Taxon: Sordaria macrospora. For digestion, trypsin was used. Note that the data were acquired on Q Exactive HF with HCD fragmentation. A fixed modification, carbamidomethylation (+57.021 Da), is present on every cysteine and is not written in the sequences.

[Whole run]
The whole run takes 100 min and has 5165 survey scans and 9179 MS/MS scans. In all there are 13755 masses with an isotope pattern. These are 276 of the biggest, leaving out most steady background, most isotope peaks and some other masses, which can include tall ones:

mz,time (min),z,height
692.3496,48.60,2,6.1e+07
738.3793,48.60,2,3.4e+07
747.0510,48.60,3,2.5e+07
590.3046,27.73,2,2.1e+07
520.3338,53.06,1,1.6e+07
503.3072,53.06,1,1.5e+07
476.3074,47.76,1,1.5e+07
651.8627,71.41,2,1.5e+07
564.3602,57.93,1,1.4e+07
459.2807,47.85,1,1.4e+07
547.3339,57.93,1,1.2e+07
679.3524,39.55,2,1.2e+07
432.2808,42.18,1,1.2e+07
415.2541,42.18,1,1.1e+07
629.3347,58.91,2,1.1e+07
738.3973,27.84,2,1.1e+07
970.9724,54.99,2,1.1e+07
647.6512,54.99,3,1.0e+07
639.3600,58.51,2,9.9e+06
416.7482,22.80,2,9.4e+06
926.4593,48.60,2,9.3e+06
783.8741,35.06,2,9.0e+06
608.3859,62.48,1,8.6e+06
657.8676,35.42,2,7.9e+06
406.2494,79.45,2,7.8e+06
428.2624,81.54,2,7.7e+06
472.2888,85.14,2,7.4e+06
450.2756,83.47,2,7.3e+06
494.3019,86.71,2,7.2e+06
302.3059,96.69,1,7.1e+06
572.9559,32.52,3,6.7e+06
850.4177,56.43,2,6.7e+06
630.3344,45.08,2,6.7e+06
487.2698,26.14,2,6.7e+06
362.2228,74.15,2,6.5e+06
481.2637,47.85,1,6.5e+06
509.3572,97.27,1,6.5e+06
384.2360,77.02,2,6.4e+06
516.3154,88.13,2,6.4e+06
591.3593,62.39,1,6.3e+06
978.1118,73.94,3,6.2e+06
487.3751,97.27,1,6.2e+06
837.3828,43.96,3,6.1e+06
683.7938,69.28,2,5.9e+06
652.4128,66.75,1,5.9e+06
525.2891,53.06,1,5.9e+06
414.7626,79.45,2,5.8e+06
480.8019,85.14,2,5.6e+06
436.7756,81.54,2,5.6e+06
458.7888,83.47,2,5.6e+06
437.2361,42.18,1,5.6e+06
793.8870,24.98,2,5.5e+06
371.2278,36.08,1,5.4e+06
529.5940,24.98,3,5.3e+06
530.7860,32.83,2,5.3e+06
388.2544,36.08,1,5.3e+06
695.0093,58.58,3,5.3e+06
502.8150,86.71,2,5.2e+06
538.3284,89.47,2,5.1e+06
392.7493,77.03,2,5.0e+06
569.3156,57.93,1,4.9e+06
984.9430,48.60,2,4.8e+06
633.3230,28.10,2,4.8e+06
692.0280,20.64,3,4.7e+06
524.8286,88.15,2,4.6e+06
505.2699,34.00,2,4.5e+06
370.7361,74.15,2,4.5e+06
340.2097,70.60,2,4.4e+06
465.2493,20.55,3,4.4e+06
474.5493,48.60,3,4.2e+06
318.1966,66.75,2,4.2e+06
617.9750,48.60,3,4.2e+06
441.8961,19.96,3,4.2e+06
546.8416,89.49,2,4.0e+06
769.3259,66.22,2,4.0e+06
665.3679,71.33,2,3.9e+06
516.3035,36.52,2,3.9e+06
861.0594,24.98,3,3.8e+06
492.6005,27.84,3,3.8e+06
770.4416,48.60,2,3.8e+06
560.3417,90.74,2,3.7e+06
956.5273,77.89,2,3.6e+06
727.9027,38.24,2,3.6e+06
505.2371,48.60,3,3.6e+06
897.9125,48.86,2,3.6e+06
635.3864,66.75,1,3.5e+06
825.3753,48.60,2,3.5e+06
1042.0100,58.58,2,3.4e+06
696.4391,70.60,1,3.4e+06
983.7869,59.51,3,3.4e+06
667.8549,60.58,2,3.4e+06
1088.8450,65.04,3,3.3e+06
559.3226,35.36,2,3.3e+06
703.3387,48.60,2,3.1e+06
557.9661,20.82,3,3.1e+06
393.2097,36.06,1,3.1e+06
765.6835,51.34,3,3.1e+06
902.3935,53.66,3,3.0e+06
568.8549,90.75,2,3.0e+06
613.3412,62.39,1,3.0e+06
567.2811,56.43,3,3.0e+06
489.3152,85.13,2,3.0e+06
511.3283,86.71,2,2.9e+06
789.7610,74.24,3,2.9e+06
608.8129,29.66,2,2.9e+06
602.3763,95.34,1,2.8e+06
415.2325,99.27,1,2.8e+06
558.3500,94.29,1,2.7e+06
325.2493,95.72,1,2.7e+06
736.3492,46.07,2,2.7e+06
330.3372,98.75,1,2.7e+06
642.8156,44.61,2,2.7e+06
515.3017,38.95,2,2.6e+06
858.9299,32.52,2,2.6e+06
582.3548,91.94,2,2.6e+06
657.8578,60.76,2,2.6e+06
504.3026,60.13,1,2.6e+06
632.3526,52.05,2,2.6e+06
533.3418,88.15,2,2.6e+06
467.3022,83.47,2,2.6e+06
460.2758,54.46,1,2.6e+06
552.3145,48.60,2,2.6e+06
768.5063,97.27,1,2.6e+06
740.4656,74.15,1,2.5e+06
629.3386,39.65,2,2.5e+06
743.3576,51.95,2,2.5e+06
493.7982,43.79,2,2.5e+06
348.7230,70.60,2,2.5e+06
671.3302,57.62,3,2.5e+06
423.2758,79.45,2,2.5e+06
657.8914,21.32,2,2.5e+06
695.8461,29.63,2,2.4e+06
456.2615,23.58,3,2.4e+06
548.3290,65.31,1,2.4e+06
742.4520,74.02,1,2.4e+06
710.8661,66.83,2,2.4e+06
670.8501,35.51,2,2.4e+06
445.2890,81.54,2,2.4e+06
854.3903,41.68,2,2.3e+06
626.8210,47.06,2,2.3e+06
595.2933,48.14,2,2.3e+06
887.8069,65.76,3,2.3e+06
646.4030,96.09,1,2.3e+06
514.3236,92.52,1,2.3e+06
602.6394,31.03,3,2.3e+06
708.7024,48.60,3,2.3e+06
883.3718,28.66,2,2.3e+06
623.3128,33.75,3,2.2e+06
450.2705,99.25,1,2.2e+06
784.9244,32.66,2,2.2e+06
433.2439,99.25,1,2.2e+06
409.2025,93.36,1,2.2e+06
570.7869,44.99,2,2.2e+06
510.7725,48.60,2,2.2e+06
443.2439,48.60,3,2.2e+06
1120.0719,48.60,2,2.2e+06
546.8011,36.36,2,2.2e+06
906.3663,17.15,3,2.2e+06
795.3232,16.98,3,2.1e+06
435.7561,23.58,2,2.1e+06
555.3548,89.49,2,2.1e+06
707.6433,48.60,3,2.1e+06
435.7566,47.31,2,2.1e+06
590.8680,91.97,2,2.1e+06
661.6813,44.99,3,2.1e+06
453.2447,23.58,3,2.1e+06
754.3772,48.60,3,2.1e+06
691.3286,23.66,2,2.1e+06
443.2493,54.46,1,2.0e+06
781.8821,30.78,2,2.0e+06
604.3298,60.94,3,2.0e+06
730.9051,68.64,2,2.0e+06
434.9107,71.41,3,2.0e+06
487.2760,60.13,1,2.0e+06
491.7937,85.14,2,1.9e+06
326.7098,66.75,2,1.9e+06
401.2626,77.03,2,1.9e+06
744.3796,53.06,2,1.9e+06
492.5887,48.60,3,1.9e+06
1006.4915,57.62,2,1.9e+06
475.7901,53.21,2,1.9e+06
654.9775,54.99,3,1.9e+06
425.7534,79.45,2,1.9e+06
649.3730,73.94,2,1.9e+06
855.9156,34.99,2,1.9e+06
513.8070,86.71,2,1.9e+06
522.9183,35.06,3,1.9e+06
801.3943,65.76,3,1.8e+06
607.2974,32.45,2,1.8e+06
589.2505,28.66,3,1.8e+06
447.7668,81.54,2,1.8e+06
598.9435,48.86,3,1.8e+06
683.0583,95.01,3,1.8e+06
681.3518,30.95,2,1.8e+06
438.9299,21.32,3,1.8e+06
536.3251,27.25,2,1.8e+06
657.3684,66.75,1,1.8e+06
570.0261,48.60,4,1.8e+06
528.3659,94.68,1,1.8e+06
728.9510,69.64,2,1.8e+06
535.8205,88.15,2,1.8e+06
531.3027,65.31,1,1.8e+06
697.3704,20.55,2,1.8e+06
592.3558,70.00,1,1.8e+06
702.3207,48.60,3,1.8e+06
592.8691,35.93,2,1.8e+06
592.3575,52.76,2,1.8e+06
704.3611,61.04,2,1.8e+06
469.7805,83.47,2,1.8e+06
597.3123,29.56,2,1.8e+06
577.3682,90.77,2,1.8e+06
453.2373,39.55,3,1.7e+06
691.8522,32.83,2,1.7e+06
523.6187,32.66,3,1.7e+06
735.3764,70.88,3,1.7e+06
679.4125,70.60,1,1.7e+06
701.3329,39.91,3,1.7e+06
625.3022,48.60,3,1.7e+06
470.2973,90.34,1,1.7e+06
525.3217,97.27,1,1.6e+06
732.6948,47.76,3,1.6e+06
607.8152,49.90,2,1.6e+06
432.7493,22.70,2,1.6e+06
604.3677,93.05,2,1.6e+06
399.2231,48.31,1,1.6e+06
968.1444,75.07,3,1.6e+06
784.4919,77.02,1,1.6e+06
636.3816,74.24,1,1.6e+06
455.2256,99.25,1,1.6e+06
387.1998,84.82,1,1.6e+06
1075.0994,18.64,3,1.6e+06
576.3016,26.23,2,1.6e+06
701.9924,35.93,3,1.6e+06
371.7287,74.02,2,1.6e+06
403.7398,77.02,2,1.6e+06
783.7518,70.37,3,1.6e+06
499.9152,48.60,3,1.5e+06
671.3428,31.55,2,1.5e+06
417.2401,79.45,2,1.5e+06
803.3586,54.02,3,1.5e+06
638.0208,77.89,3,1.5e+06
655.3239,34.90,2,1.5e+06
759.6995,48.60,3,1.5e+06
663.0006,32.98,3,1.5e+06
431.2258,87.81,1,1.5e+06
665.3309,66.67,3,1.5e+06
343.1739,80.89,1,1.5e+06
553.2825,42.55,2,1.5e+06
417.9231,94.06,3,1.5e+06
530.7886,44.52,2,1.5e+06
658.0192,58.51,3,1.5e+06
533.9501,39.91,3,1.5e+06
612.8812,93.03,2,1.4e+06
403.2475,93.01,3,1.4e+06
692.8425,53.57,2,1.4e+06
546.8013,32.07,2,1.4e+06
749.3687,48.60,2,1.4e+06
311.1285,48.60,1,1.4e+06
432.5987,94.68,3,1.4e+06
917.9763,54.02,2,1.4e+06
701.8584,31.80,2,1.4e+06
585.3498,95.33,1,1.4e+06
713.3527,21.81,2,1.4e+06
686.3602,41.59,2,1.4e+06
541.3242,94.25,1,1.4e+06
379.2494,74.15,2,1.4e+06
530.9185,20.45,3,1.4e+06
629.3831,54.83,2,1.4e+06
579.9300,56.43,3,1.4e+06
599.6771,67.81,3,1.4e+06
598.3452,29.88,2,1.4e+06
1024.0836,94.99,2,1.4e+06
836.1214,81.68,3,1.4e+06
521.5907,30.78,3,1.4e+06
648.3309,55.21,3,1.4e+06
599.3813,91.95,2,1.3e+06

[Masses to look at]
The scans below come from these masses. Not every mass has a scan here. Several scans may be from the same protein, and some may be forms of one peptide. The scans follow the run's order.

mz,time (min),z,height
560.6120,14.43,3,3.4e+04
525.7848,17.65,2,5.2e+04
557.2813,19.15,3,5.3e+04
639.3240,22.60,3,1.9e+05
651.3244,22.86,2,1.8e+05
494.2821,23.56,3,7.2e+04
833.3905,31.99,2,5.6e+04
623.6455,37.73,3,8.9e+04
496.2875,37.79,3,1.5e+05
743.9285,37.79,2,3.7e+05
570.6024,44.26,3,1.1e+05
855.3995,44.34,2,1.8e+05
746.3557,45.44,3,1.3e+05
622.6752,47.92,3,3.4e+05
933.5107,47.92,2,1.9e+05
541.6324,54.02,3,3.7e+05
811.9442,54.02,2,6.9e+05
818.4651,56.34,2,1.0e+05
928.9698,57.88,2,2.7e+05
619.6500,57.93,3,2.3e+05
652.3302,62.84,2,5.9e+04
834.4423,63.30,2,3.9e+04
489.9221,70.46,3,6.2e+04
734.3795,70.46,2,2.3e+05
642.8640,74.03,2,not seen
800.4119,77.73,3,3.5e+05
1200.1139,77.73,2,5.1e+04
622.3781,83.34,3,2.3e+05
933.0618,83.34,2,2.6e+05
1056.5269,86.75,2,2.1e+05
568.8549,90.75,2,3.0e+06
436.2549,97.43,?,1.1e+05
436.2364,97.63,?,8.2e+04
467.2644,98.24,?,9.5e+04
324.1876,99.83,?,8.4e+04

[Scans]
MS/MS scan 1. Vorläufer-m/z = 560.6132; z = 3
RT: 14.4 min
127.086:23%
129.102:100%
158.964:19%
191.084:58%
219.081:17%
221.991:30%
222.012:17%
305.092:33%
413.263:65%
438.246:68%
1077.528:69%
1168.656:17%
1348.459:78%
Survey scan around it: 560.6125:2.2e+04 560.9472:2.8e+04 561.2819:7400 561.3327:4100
Suggested sequence: M(+15.99)AQGAKPGEGGELPGHK
Certainty: 60%
Next best: another sequence or form (prob. 40%)
From: Glutamate synthase [NADH] (SMACR_02431, A0A8S8ZNE8), if the peptide is right
Fragment ions:
129.102  y1-H2O+
191.084  a2+
219.081  b2+
438.246  y4+
1077.528  y11+

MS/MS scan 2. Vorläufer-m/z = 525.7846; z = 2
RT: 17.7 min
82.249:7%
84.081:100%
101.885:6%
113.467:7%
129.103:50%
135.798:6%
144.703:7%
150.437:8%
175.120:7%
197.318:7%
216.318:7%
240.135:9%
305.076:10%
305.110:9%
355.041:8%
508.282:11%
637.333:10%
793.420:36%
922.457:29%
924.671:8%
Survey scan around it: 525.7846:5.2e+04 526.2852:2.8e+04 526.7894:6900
Suggested sequence: KEGVEGYIR
Certainty: 99%
From: Glutamate synthase [NADH] (SMACR_02431, A0A8S8ZNE8)
Fragment ions:
84.081  immonium K-NH3
175.120  y1+
240.135  b2-H2O+
508.282  y4+
637.333  y5+
793.420  y7+
922.457  y8+

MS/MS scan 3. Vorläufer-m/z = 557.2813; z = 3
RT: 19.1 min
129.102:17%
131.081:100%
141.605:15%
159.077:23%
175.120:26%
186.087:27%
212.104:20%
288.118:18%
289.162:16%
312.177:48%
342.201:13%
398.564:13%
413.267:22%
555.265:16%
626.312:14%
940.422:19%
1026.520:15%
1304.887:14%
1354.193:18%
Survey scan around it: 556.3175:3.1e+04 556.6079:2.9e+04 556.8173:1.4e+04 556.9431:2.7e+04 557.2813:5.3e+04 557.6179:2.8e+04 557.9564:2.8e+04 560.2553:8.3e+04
Suggested sequence: SAESIRPFGVAHENR
Certainty: 90%
From: E3 ubiquitin-protein ligase (SMACR_02955, A0A8S8ZUU7)
Fragment ions:
131.081  a2+
159.077  b2+
175.120  y1+
288.118  b3+
289.162  y2+
555.265  y4+
626.312  y5+
1026.520  y9+

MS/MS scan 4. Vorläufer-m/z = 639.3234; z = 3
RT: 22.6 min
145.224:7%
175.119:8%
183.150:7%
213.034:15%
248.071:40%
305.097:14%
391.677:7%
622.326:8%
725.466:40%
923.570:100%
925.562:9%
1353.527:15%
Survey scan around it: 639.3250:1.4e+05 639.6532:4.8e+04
Suggested sequence: SCSNDTEAKPTPLVLQR
Certainty: 90%
From: Fatty acid synthase subunit beta (SMACR_00840, A0A8S8ZKQ6)
Fragment ions:
175.119  y1+
248.071  b2+
725.466  y6+
923.570  y8+

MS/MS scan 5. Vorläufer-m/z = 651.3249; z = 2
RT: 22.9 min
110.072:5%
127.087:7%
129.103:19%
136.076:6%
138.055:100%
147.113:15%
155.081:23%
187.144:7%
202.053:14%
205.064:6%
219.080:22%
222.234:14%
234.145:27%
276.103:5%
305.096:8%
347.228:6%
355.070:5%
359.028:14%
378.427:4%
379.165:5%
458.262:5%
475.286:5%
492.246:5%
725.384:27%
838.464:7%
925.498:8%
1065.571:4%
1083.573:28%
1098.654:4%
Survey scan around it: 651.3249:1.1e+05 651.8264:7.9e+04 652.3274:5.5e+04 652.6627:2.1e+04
Suggested sequence: AM(+15.99)GTSLSYQISK
Certainty: 99%
From: Glutamate synthase [NADH] (SMACR_02431, A0A8S8ZNE8)
Fragment ions:
129.103  y1-H2O+
136.076  immonium Y
147.113  y1+
155.081  b2-CH4SO+
205.064  internal M(+15.99)G
219.080  b2+
234.145  y2+
276.103  b3+
347.228  y3+
458.262  y4-NH3+
475.286  y4+
492.246  internal LSYQ
725.384  y6+
838.464  y7+
925.498  y8+
1065.571  y10-H2O+
1083.573  y10+

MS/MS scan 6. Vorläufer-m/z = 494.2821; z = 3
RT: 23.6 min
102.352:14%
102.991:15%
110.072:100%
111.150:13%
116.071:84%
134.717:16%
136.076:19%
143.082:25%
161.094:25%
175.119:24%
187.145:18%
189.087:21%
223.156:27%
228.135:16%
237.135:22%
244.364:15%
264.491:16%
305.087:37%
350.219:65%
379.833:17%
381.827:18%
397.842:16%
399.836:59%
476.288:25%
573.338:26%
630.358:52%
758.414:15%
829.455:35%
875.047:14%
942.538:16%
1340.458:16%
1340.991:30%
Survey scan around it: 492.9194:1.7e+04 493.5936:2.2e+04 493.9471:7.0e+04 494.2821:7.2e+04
Suggested sequence: STLVHIAQGPTVTR as its M+1 isotope
Certainty: 99%
From: Apopolysialoglycoprotein (SMACR_05449, A0A8S8ZNN6)
Fragment ions:
110.072  immonium H
161.094  a2+
175.119  y1+
189.087  b2+
350.219  internal LVH
476.288  y4+
573.338  y5+
630.358  y6+
758.414  y7+
829.455  y8+
942.538  y9+

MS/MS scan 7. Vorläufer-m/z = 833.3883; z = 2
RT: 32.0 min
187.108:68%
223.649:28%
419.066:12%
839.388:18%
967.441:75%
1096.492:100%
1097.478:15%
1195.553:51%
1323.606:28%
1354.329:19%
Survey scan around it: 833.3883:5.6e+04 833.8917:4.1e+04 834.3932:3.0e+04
Suggested sequence: DVQGAVEGAEYTEAAR
Certainty: 90%
From: E3 ubiquitin-protein ligase (SMACR_02955, A0A8S8ZUU7)
Fragment ions:
187.108  a2+
839.388  y7+
967.441  y9+
1096.492  y10+
1195.553  y11+
1323.606  y13+

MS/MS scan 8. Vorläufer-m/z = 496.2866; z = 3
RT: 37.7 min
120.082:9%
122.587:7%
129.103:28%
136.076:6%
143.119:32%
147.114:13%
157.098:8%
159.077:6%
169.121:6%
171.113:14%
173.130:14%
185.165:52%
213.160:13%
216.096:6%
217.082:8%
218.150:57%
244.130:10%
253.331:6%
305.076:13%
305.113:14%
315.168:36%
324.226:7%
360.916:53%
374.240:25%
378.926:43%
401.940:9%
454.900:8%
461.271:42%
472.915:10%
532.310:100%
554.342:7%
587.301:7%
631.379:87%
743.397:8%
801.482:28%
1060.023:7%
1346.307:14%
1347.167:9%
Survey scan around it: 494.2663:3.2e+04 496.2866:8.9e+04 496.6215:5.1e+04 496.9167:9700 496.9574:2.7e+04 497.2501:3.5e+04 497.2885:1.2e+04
Suggested sequence: LVSETGVGIVASGVAK
Certainty: 99%
From: Glutamate synthase [NADH] (SMACR_02431, A0A8S8ZNE8)
Fragment ions:
129.103  y1-H2O+
143.119  internal GI-CO
147.114  y1+
157.098  internal GV
159.077  internal TG
171.113  internal GI
185.165  a2+
213.160  b2+
217.082  internal SE
218.150  y2+
244.130  internal SGV
315.168  internal TGVG
374.240  y4+
461.271  y5+
532.310  y6+
587.301  b6+
631.379  y7+
743.397  b8+
801.482  y9+

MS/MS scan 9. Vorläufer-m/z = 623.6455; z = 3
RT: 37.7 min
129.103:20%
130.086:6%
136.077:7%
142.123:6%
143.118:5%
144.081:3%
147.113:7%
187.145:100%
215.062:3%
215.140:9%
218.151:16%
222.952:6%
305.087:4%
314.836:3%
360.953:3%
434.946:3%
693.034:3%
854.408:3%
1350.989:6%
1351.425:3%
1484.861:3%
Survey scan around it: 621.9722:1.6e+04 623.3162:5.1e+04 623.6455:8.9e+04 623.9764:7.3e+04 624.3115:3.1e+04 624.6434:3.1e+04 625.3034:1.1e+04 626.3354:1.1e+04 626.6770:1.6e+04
Suggested sequence: unassigned

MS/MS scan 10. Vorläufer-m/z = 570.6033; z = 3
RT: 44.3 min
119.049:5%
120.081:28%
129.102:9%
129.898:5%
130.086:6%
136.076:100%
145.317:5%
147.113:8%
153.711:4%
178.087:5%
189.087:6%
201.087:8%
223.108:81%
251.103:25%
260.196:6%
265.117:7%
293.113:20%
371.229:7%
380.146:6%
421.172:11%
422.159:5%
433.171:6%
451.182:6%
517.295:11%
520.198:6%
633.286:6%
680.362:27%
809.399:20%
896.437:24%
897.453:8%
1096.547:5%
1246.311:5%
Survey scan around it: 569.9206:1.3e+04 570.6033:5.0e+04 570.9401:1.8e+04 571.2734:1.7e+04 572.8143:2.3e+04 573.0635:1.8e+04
Suggested sequence: SYEAYSLSEYEQIK
Certainty: 99%
From: Glutamate synthase [NADH] (SMACR_02431, A0A8S8ZNE8)
Fragment ions:
129.102  y1-H2O+
130.086  y1-NH3+
136.076  immonium Y
147.113  y1+
201.087  internal EA
223.108  a2+
251.103  b2+
260.196  y2+
265.117  internal YE-CO
293.113  internal YE
371.229  y3-NH3+
380.146  b3+
421.172  internal YEQ
422.159  internal EYE
433.171  b4-H2O+
451.182  b4+
517.295  y4+
680.362  y5+
809.399  y6+
896.437  y7+
1096.547  y9+

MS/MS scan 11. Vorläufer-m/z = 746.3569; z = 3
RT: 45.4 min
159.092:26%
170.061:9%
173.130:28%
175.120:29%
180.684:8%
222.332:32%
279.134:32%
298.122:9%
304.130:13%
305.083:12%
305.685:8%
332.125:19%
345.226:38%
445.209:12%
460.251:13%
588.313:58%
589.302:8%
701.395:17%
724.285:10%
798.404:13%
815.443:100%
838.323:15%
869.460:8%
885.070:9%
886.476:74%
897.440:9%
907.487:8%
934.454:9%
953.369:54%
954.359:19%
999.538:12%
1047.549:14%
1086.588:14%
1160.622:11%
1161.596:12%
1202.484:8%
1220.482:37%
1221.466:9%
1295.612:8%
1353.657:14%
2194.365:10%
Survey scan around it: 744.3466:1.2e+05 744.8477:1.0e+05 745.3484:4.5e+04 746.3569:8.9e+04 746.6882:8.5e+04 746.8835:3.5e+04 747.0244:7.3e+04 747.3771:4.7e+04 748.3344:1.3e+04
Suggested sequence: DN(+0.98)GEAHVNDPTSIANIQDAVR
Certainty: 90%
From: Glutamate synthase [NADH] (SMACR_02431, A0A8S8ZNE8)
Fragment ions:
175.120  y1+
345.226  y3+
460.251  y4+
588.313  y5+
701.395  y6+
724.285  b7+
798.404  y7-NH3+
815.443  y7+
838.323  b8+
869.460  y8-NH3+
886.476  y8+
953.369  b9+
1086.588  y10+
1220.482  b12-H2O+
1221.466  b12-NH3+

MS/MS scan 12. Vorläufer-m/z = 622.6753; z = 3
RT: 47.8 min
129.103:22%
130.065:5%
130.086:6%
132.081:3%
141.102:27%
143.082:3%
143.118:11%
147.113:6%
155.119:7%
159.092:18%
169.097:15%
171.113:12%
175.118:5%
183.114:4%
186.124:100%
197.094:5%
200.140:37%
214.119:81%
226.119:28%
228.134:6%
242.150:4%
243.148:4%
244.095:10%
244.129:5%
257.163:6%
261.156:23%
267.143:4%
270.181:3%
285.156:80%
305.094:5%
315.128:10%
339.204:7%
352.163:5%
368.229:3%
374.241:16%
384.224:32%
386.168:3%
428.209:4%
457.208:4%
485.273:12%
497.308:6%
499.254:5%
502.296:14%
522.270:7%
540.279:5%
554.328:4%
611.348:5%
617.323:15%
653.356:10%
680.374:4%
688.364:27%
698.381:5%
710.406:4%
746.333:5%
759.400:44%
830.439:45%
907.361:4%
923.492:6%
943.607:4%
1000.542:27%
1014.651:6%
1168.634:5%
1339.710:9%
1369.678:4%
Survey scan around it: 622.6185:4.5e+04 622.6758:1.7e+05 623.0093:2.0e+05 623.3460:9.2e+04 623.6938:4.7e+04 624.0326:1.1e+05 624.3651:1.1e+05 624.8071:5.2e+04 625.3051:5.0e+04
Suggested sequence: NVAVIGSGPAGLAAADQLNK
Certainty: 99%
From: Glutamate synthase [NADH] (SMACR_02431, A0A8S8ZNE8)
Fragment ions:
129.103  y1-H2O+
130.086  y1-NH3+
141.102  internal PA-CO
143.082  internal AA
143.118  internal VA-CO
147.113  y1+
169.097  internal PA
171.113  internal VA
186.124  a2+
197.094  b2-NH3+
200.140  internal LN-CO
214.119  b2+
226.119  internal GPA
228.134  internal LN
242.150  internal QL
244.095  internal DQ
244.129  y2-NH3+
257.163  a3+
261.156  y2+
267.143  b3-H2O+
270.181  internal VAV
285.156  b3+
315.128  internal ADQ
339.204  internal PAGL
374.241  y3+
384.224  b4+
386.168  internal AADQ
485.273  y4-NH3+
497.308  b5+
502.296  y4+
554.328  b6+
617.323  y5+
680.374  b8-H2O+
688.364  y6+
698.381  b8+
759.400  y7+
830.439  y8+
923.492  b11+
1000.542  y10+
1168.634  y12+

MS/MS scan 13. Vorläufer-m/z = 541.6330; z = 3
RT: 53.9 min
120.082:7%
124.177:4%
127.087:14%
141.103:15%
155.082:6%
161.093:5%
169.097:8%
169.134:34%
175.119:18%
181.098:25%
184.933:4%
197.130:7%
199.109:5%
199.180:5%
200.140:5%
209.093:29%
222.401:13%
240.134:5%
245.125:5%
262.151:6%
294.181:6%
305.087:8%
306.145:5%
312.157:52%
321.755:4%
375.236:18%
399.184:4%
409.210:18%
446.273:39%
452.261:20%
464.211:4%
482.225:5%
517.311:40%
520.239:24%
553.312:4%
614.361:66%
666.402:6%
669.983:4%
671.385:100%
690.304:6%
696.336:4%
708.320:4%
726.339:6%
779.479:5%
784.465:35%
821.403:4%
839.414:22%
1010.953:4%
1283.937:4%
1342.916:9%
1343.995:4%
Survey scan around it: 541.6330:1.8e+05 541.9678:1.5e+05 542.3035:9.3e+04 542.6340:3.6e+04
Suggested sequence: EPPVDSTLLGPAALSR
Certainty: 99%
From: Glutamate synthase [NADH] (SMACR_02431, A0A8S8ZNE8)
Fragment ions:
127.087  internal GP-CO
141.103  internal PA-CO
155.082  internal GP
169.097  internal PA
169.134  internal PV-CO
175.119  y1+
197.130  internal PV
199.109  a2+
209.093  b2-H2O+
240.134  internal PAA
245.125  y2-NH3+
262.151  y2+
294.181  internal PPV
306.145  b3-H2O+
312.157  internal PVD
375.236  y3+
409.210  internal PPVD
446.273  y4+
517.311  y5+
520.239  b5-H2O+
614.361  y6+
671.385  y7+
708.320  b7-H2O+
726.339  b7+
784.465  y8+
821.403  b8-H2O+
839.414  b8+

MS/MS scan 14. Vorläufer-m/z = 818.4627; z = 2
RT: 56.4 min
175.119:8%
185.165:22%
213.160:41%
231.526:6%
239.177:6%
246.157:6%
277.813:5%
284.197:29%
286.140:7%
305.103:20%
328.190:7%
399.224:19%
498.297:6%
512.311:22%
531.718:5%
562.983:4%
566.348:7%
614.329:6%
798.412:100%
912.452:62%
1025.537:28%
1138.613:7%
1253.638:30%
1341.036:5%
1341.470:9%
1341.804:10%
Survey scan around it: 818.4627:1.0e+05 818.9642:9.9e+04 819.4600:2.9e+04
Suggested sequence: VLAVDLLNPSPAAEAR
Certainty: 99%
From: 40S ribosomal protein S27 (SMACR_01302, A0A8S8ZXK5)
Fragment ions:
175.119  y1+
185.165  a2+
213.160  b2+
246.157  y2+
284.197  b3+
286.140  internal AVD
399.224  internal LAVD
498.297  b5+
614.329  y6+
798.412  y8+
912.452  y9+
1025.537  y10+
1138.613  y11+
1253.638  y12+

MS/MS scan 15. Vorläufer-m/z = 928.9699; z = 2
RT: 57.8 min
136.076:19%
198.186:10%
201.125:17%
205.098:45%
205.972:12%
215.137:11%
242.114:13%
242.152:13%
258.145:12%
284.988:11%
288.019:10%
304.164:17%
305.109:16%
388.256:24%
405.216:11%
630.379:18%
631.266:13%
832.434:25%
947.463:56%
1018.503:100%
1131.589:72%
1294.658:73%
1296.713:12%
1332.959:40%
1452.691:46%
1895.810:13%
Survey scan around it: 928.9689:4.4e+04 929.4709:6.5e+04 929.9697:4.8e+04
Suggested sequence: FGVTSAYLADSDELQIK
Certainty: 98%
From: Glutamate synthase [NADH] (SMACR_02431, A0A8S8ZNE8)
Fragment ions:
136.076  immonium Y
201.125  internal VT
205.098  b2+
258.145  internal GVT
304.164  b3+
388.256  y3+
405.216  b4+
630.379  y5+
832.434  y7+
947.463  y8+
1018.503  y9+
1131.589  y10+
1294.658  y11+

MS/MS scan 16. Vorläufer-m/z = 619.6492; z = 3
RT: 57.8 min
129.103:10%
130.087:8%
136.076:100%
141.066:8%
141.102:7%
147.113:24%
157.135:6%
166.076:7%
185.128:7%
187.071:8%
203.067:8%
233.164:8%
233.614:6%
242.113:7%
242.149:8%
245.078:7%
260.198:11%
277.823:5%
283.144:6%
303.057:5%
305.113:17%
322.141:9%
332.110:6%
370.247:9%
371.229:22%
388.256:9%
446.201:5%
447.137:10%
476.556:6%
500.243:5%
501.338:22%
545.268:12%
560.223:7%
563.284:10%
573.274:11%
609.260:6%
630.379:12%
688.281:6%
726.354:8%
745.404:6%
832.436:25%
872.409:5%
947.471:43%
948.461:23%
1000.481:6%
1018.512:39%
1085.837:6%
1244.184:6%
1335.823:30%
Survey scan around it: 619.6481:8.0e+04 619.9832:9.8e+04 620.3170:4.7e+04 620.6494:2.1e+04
The same neutral mass as scan 15, in a different charge state and at about the same time. Shared peaks include scan 15's y3+, y5+, y7+, y8+ and y9+.
Suggested sequence: FGVTSAYLADSDELQIK
Certainty: 99%
From: Glutamate synthase [NADH] (SMACR_02431, A0A8S8ZNE8)
Fragment ions:
129.103  y1-H2O+
130.087  y1-NH3+
136.076  immonium Y
147.113  y1+
157.135  internal LA-CO
185.128  internal LA
187.071  internal AD
203.067  internal DS
242.149  internal LQ
245.078  internal DE
260.198  y2+
322.141  internal SAY
332.110  internal SDE
370.247  y3-H2O+
371.229  y3-NH3+
388.256  y3+
447.137  internal DSDE
501.338  y4+
545.268  b6-H2O+
563.284  b6+
630.379  y5+
726.354  b7+
745.404  y6+
832.436  y7+
947.471  y8+
1000.481  y9-H2O+
1018.512  y9+

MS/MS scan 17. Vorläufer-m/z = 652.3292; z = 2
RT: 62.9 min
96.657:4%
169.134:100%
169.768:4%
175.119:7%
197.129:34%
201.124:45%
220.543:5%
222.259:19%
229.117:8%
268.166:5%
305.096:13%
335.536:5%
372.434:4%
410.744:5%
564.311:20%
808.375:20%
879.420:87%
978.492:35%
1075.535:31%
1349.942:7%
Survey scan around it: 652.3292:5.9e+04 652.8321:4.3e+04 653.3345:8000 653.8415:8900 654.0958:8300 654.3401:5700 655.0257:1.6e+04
Suggested sequence: DIPVAEDLFER
Certainty: 99%
From: E3 ubiquitin-protein ligase (SMACR_02955, A0A8S8ZUU7)
Fragment ions:
169.134  internal PV-CO
175.119  y1+
197.129  internal PV
201.124  a2+
229.117  b2+
268.166  internal PVA
564.311  y4+
808.375  y6+
879.420  y7+
978.492  y8+
1075.535  y9+

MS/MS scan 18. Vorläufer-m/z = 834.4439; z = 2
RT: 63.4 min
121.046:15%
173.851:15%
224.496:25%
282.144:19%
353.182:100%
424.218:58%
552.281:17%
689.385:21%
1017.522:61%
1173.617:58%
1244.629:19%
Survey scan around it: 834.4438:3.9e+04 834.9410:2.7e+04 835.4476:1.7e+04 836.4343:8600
Suggested sequence: (-17.03)-QGLAAAGVNVDASALATR
Certainty: 90%
From: Carrier domain-containing protein (SMACR_07671, A0A8S9A141)
Fragment ions:
282.144  b3+
353.182  b4+
424.218  b5+
552.281  b7+
689.385  y7+
1017.522  y10+
1173.617  y12+

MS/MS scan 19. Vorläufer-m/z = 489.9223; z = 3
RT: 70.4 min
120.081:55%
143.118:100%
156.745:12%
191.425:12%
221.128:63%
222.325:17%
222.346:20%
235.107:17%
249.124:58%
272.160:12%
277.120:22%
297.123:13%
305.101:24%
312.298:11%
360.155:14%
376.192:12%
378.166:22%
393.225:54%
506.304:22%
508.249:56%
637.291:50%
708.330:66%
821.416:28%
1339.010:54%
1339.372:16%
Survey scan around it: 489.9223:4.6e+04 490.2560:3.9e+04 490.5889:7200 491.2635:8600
Suggested sequence: GITFEVIAEDAFR
Certainty: 99%
From: Glutamate synthase [NADH] (SMACR_02431, A0A8S8ZNE8)
Fragment ions:
120.081  immonium F
143.118  a2+
221.128  internal TF-CO
249.124  internal TF
272.160  b3+
277.120  internal FE
360.155  internal TFE-H2O
376.192  y3-NH3+
378.166  internal TFE
393.225  y3+
508.249  y4+
637.291  y5+
708.330  y6+
821.416  y7+

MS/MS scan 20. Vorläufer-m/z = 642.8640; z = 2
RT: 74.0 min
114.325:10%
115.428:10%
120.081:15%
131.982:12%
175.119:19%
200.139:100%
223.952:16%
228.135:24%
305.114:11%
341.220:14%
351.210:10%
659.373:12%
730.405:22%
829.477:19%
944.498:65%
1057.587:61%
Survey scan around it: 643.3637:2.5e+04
Suggested sequence: NLLDVAEILER
Certainty: 99%
From: E3 ubiquitin-protein ligase (SMACR_02955, A0A8S8ZUU7)
Fragment ions:
175.119  y1+
200.139  a2+
228.135  b2+
341.220  b3+
659.373  y5+
730.405  y6+
829.477  y7+
944.498  y8+
1057.587  y9+

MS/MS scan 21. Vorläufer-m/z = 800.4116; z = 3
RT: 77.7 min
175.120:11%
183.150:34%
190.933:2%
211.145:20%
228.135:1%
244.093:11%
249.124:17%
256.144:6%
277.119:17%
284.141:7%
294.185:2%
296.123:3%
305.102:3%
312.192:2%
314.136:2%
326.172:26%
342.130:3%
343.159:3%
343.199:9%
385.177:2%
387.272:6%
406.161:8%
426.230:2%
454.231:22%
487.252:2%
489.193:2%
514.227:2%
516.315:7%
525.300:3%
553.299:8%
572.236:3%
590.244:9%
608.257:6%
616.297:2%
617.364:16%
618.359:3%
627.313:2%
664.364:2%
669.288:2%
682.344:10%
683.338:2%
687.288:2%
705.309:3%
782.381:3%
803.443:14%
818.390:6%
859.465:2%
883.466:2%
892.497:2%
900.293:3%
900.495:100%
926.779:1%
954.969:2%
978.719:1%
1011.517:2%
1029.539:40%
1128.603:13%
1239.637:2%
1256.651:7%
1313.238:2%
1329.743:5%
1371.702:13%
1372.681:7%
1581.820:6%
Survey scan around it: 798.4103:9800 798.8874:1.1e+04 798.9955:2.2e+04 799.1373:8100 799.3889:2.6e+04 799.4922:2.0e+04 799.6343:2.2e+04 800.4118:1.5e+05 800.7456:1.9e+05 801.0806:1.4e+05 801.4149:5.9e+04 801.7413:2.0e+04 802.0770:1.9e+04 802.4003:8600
Suggested sequence: FEETTPIPIDQVEPWTEIVR
Certainty: 99%
From: Glutamate synthase [NADH] (SMACR_02431, A0A8S8ZNE8)
Fragment ions:
175.120  y1+
183.150  internal PI-CO
211.145  internal PI
228.135  internal QV
244.093  internal DQ
249.124  a2+
256.144  internal PW-CO
277.119  b2+
284.141  internal PW
312.192  internal TPI
326.172  internal PID
343.159  internal DQV
387.272  y3+
406.161  b3+
454.231  internal PIDQ
489.193  b4-H2O+
514.227  internal EPWT
516.315  y4+
553.299  internal PIDQV
590.244  b5-H2O+
608.257  b5+
617.364  y5+
627.313  internal PWTEI
664.364  internal PIPIDQ
682.344  internal PIDQVE
705.309  b6+
803.443  y6+
818.390  b7+
883.466  y7-NH3+
900.495  y7+
1011.517  y8-H2O+
1029.539  y8+
1128.603  y9+
1239.637  y10-NH3+
1256.651  y10+
1371.702  y11+
1581.820  y13+

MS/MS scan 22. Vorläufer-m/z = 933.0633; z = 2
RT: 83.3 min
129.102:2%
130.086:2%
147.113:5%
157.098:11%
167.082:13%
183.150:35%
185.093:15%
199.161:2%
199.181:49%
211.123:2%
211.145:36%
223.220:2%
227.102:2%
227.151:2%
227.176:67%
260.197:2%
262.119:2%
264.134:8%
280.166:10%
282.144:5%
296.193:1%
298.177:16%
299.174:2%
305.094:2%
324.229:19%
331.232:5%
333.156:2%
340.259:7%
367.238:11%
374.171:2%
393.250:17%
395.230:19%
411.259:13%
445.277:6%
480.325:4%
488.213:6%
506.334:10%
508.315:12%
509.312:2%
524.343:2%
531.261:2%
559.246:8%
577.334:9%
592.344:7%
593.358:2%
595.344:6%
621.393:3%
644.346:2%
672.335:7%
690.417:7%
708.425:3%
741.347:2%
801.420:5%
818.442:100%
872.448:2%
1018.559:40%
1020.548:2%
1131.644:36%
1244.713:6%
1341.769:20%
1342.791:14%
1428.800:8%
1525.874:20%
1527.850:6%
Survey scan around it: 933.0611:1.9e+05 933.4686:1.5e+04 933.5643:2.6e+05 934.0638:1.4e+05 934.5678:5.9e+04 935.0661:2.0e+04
Suggested sequence: LLLPSPILSIPEFNALK
Certainty: 99%
From: Glutamate synthase [NADH] (SMACR_02431, A0A8S8ZNE8)
Fragment ions:
129.102  y1-H2O+
130.086  y1-NH3+
147.113  y1+
157.098  internal PS-CO
167.082  internal PS-H2O
183.150  internal LP-CO
185.093  internal PS
199.181  a2+
211.145  internal LP
227.102  internal PE
227.176  b2+
260.197  y2+
262.119  internal FN
264.134  internal PSP-H2O
280.166  internal LPS-H2O
282.144  internal PSP
298.177  internal LPS
324.229  internal LLP
331.232  y3+
333.156  internal FNA
340.259  b3+
374.171  internal PEF
395.230  internal LPSP
411.259  internal LLPS
445.277  y4+
488.213  internal PEFN
506.334  b5-H2O+
508.315  internal PSPIL
524.343  b5+
592.344  y5+
595.344  internal PSPILS
621.393  b6+
672.335  internal PEFNAL
801.420  y7-NH3+
818.442  y7+
1018.559  y9+
1131.644  y10+
1244.713  y11+
1341.769  y12+
1428.800  y13+
1525.874  y14+

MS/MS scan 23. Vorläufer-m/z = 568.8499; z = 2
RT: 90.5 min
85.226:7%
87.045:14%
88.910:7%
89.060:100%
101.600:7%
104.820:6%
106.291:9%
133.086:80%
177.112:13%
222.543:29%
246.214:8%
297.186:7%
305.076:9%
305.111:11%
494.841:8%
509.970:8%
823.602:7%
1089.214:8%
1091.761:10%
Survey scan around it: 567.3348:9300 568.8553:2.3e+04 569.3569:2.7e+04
Suggested sequence: unassigned

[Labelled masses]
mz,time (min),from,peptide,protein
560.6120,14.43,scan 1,M(+15.99)AQGAKPGEGGELPGHK (uncertain),"Glutamate synthase [NADH] (A0A8S8ZNE8), if the peptide is right"
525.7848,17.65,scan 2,KEGVEGYIR,Glutamate synthase [NADH] (A0A8S8ZNE8)
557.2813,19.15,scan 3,SAESIRPFGVAHENR,E3 ubiquitin-protein ligase (A0A8S8ZUU7)
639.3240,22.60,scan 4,SCSNDTEAKPTPLVLQR,Fatty acid synthase subunit beta (A0A8S8ZKQ6)
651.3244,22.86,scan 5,AM(+15.99)GTSLSYQISK,Glutamate synthase [NADH] (A0A8S8ZNE8)
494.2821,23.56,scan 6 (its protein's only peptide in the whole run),STLVHIAQGPTVTR as its M+1 isotope,Apopolysialoglycoprotein (A0A8S8ZNN6) (rests on one peptide)
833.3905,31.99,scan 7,DVQGAVEGAEYTEAAR,E3 ubiquitin-protein ligase (A0A8S8ZUU7)
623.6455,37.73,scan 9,unassigned,-
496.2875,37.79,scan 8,LVSETGVGIVASGVAK,Glutamate synthase [NADH] (A0A8S8ZNE8)
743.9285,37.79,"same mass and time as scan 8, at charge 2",LVSETGVGIVASGVAK,Glutamate synthase [NADH] (A0A8S8ZNE8)
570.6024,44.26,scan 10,SYEAYSLSEYEQIK,Glutamate synthase [NADH] (A0A8S8ZNE8)
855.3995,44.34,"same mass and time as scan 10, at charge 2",SYEAYSLSEYEQIK,Glutamate synthase [NADH] (A0A8S8ZNE8)
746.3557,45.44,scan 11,DN(+0.98)GEAHVNDPTSIANIQDAVR,Glutamate synthase [NADH] (A0A8S8ZNE8)
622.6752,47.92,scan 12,NVAVIGSGPAGLAAADQLNK,Glutamate synthase [NADH] (A0A8S8ZNE8)
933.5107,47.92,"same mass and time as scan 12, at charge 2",NVAVIGSGPAGLAAADQLNK,Glutamate synthase [NADH] (A0A8S8ZNE8)
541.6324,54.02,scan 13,EPPVDSTLLGPAALSR,Glutamate synthase [NADH] (A0A8S8ZNE8)
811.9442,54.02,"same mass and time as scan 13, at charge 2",EPPVDSTLLGPAALSR,Glutamate synthase [NADH] (A0A8S8ZNE8)
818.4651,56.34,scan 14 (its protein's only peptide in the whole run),VLAVDLLNPSPAAEAR,40S ribosomal protein S27 (A0A8S8ZXK5) (rests on one peptide)
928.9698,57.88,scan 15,FGVTSAYLADSDELQIK,Glutamate synthase [NADH] (A0A8S8ZNE8)
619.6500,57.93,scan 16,FGVTSAYLADSDELQIK,Glutamate synthase [NADH] (A0A8S8ZNE8)
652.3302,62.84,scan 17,DIPVAEDLFER,E3 ubiquitin-protein ligase (A0A8S8ZUU7)
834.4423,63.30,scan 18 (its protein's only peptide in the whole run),(-17.03)-QGLAAAGVNVDASALATR,Carrier domain-containing protein (A0A8S9A141) (rests on one peptide)
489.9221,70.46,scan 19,GITFEVIAEDAFR,Glutamate synthase [NADH] (A0A8S8ZNE8)
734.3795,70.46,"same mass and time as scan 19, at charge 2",GITFEVIAEDAFR,Glutamate synthase [NADH] (A0A8S8ZNE8)
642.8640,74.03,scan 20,NLLDVAEILER,E3 ubiquitin-protein ligase (A0A8S8ZUU7)
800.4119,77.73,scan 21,FEETTPIPIDQVEPWTEIVR,Glutamate synthase [NADH] (A0A8S8ZNE8)
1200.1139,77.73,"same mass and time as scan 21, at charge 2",FEETTPIPIDQVEPWTEIVR,Glutamate synthase [NADH] (A0A8S8ZNE8)
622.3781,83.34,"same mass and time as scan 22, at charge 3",LLLPSPILSIPEFNALK,Glutamate synthase [NADH] (A0A8S8ZNE8)
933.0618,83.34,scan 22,LLLPSPILSIPEFNALK,Glutamate synthase [NADH] (A0A8S8ZNE8)
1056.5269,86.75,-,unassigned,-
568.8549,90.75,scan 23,"probably an ethoxylated polymer, one of a series 44.026 Da apart in neutral mass",-
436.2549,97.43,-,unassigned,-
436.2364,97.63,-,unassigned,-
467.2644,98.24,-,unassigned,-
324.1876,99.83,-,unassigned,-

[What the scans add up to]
- Scans 2, 5, 8, 10, 11, 12, 13, 15, 16, 19, 21 and 22: 11 peptides of Glutamate synthase [NADH] (SMACR_02431, A0A8S8ZNE8). These scans cover residues 163-178, 616-632, 653-661, 826-838, 865-885, 891-904, 916-935, 999-1015, 1084-1099, 1328-1339 and 1757-1776 of its 2116 residues. Scan 1 may belong here too.
- Scans 3, 7, 17 and 20: 4 peptides of E3 ubiquitin-protein ligase (SMACR_02955, A0A8S8ZUU7). These scans cover residues 69-84, 289-299, 556-566 and 1424-1438 of its 2156 residues.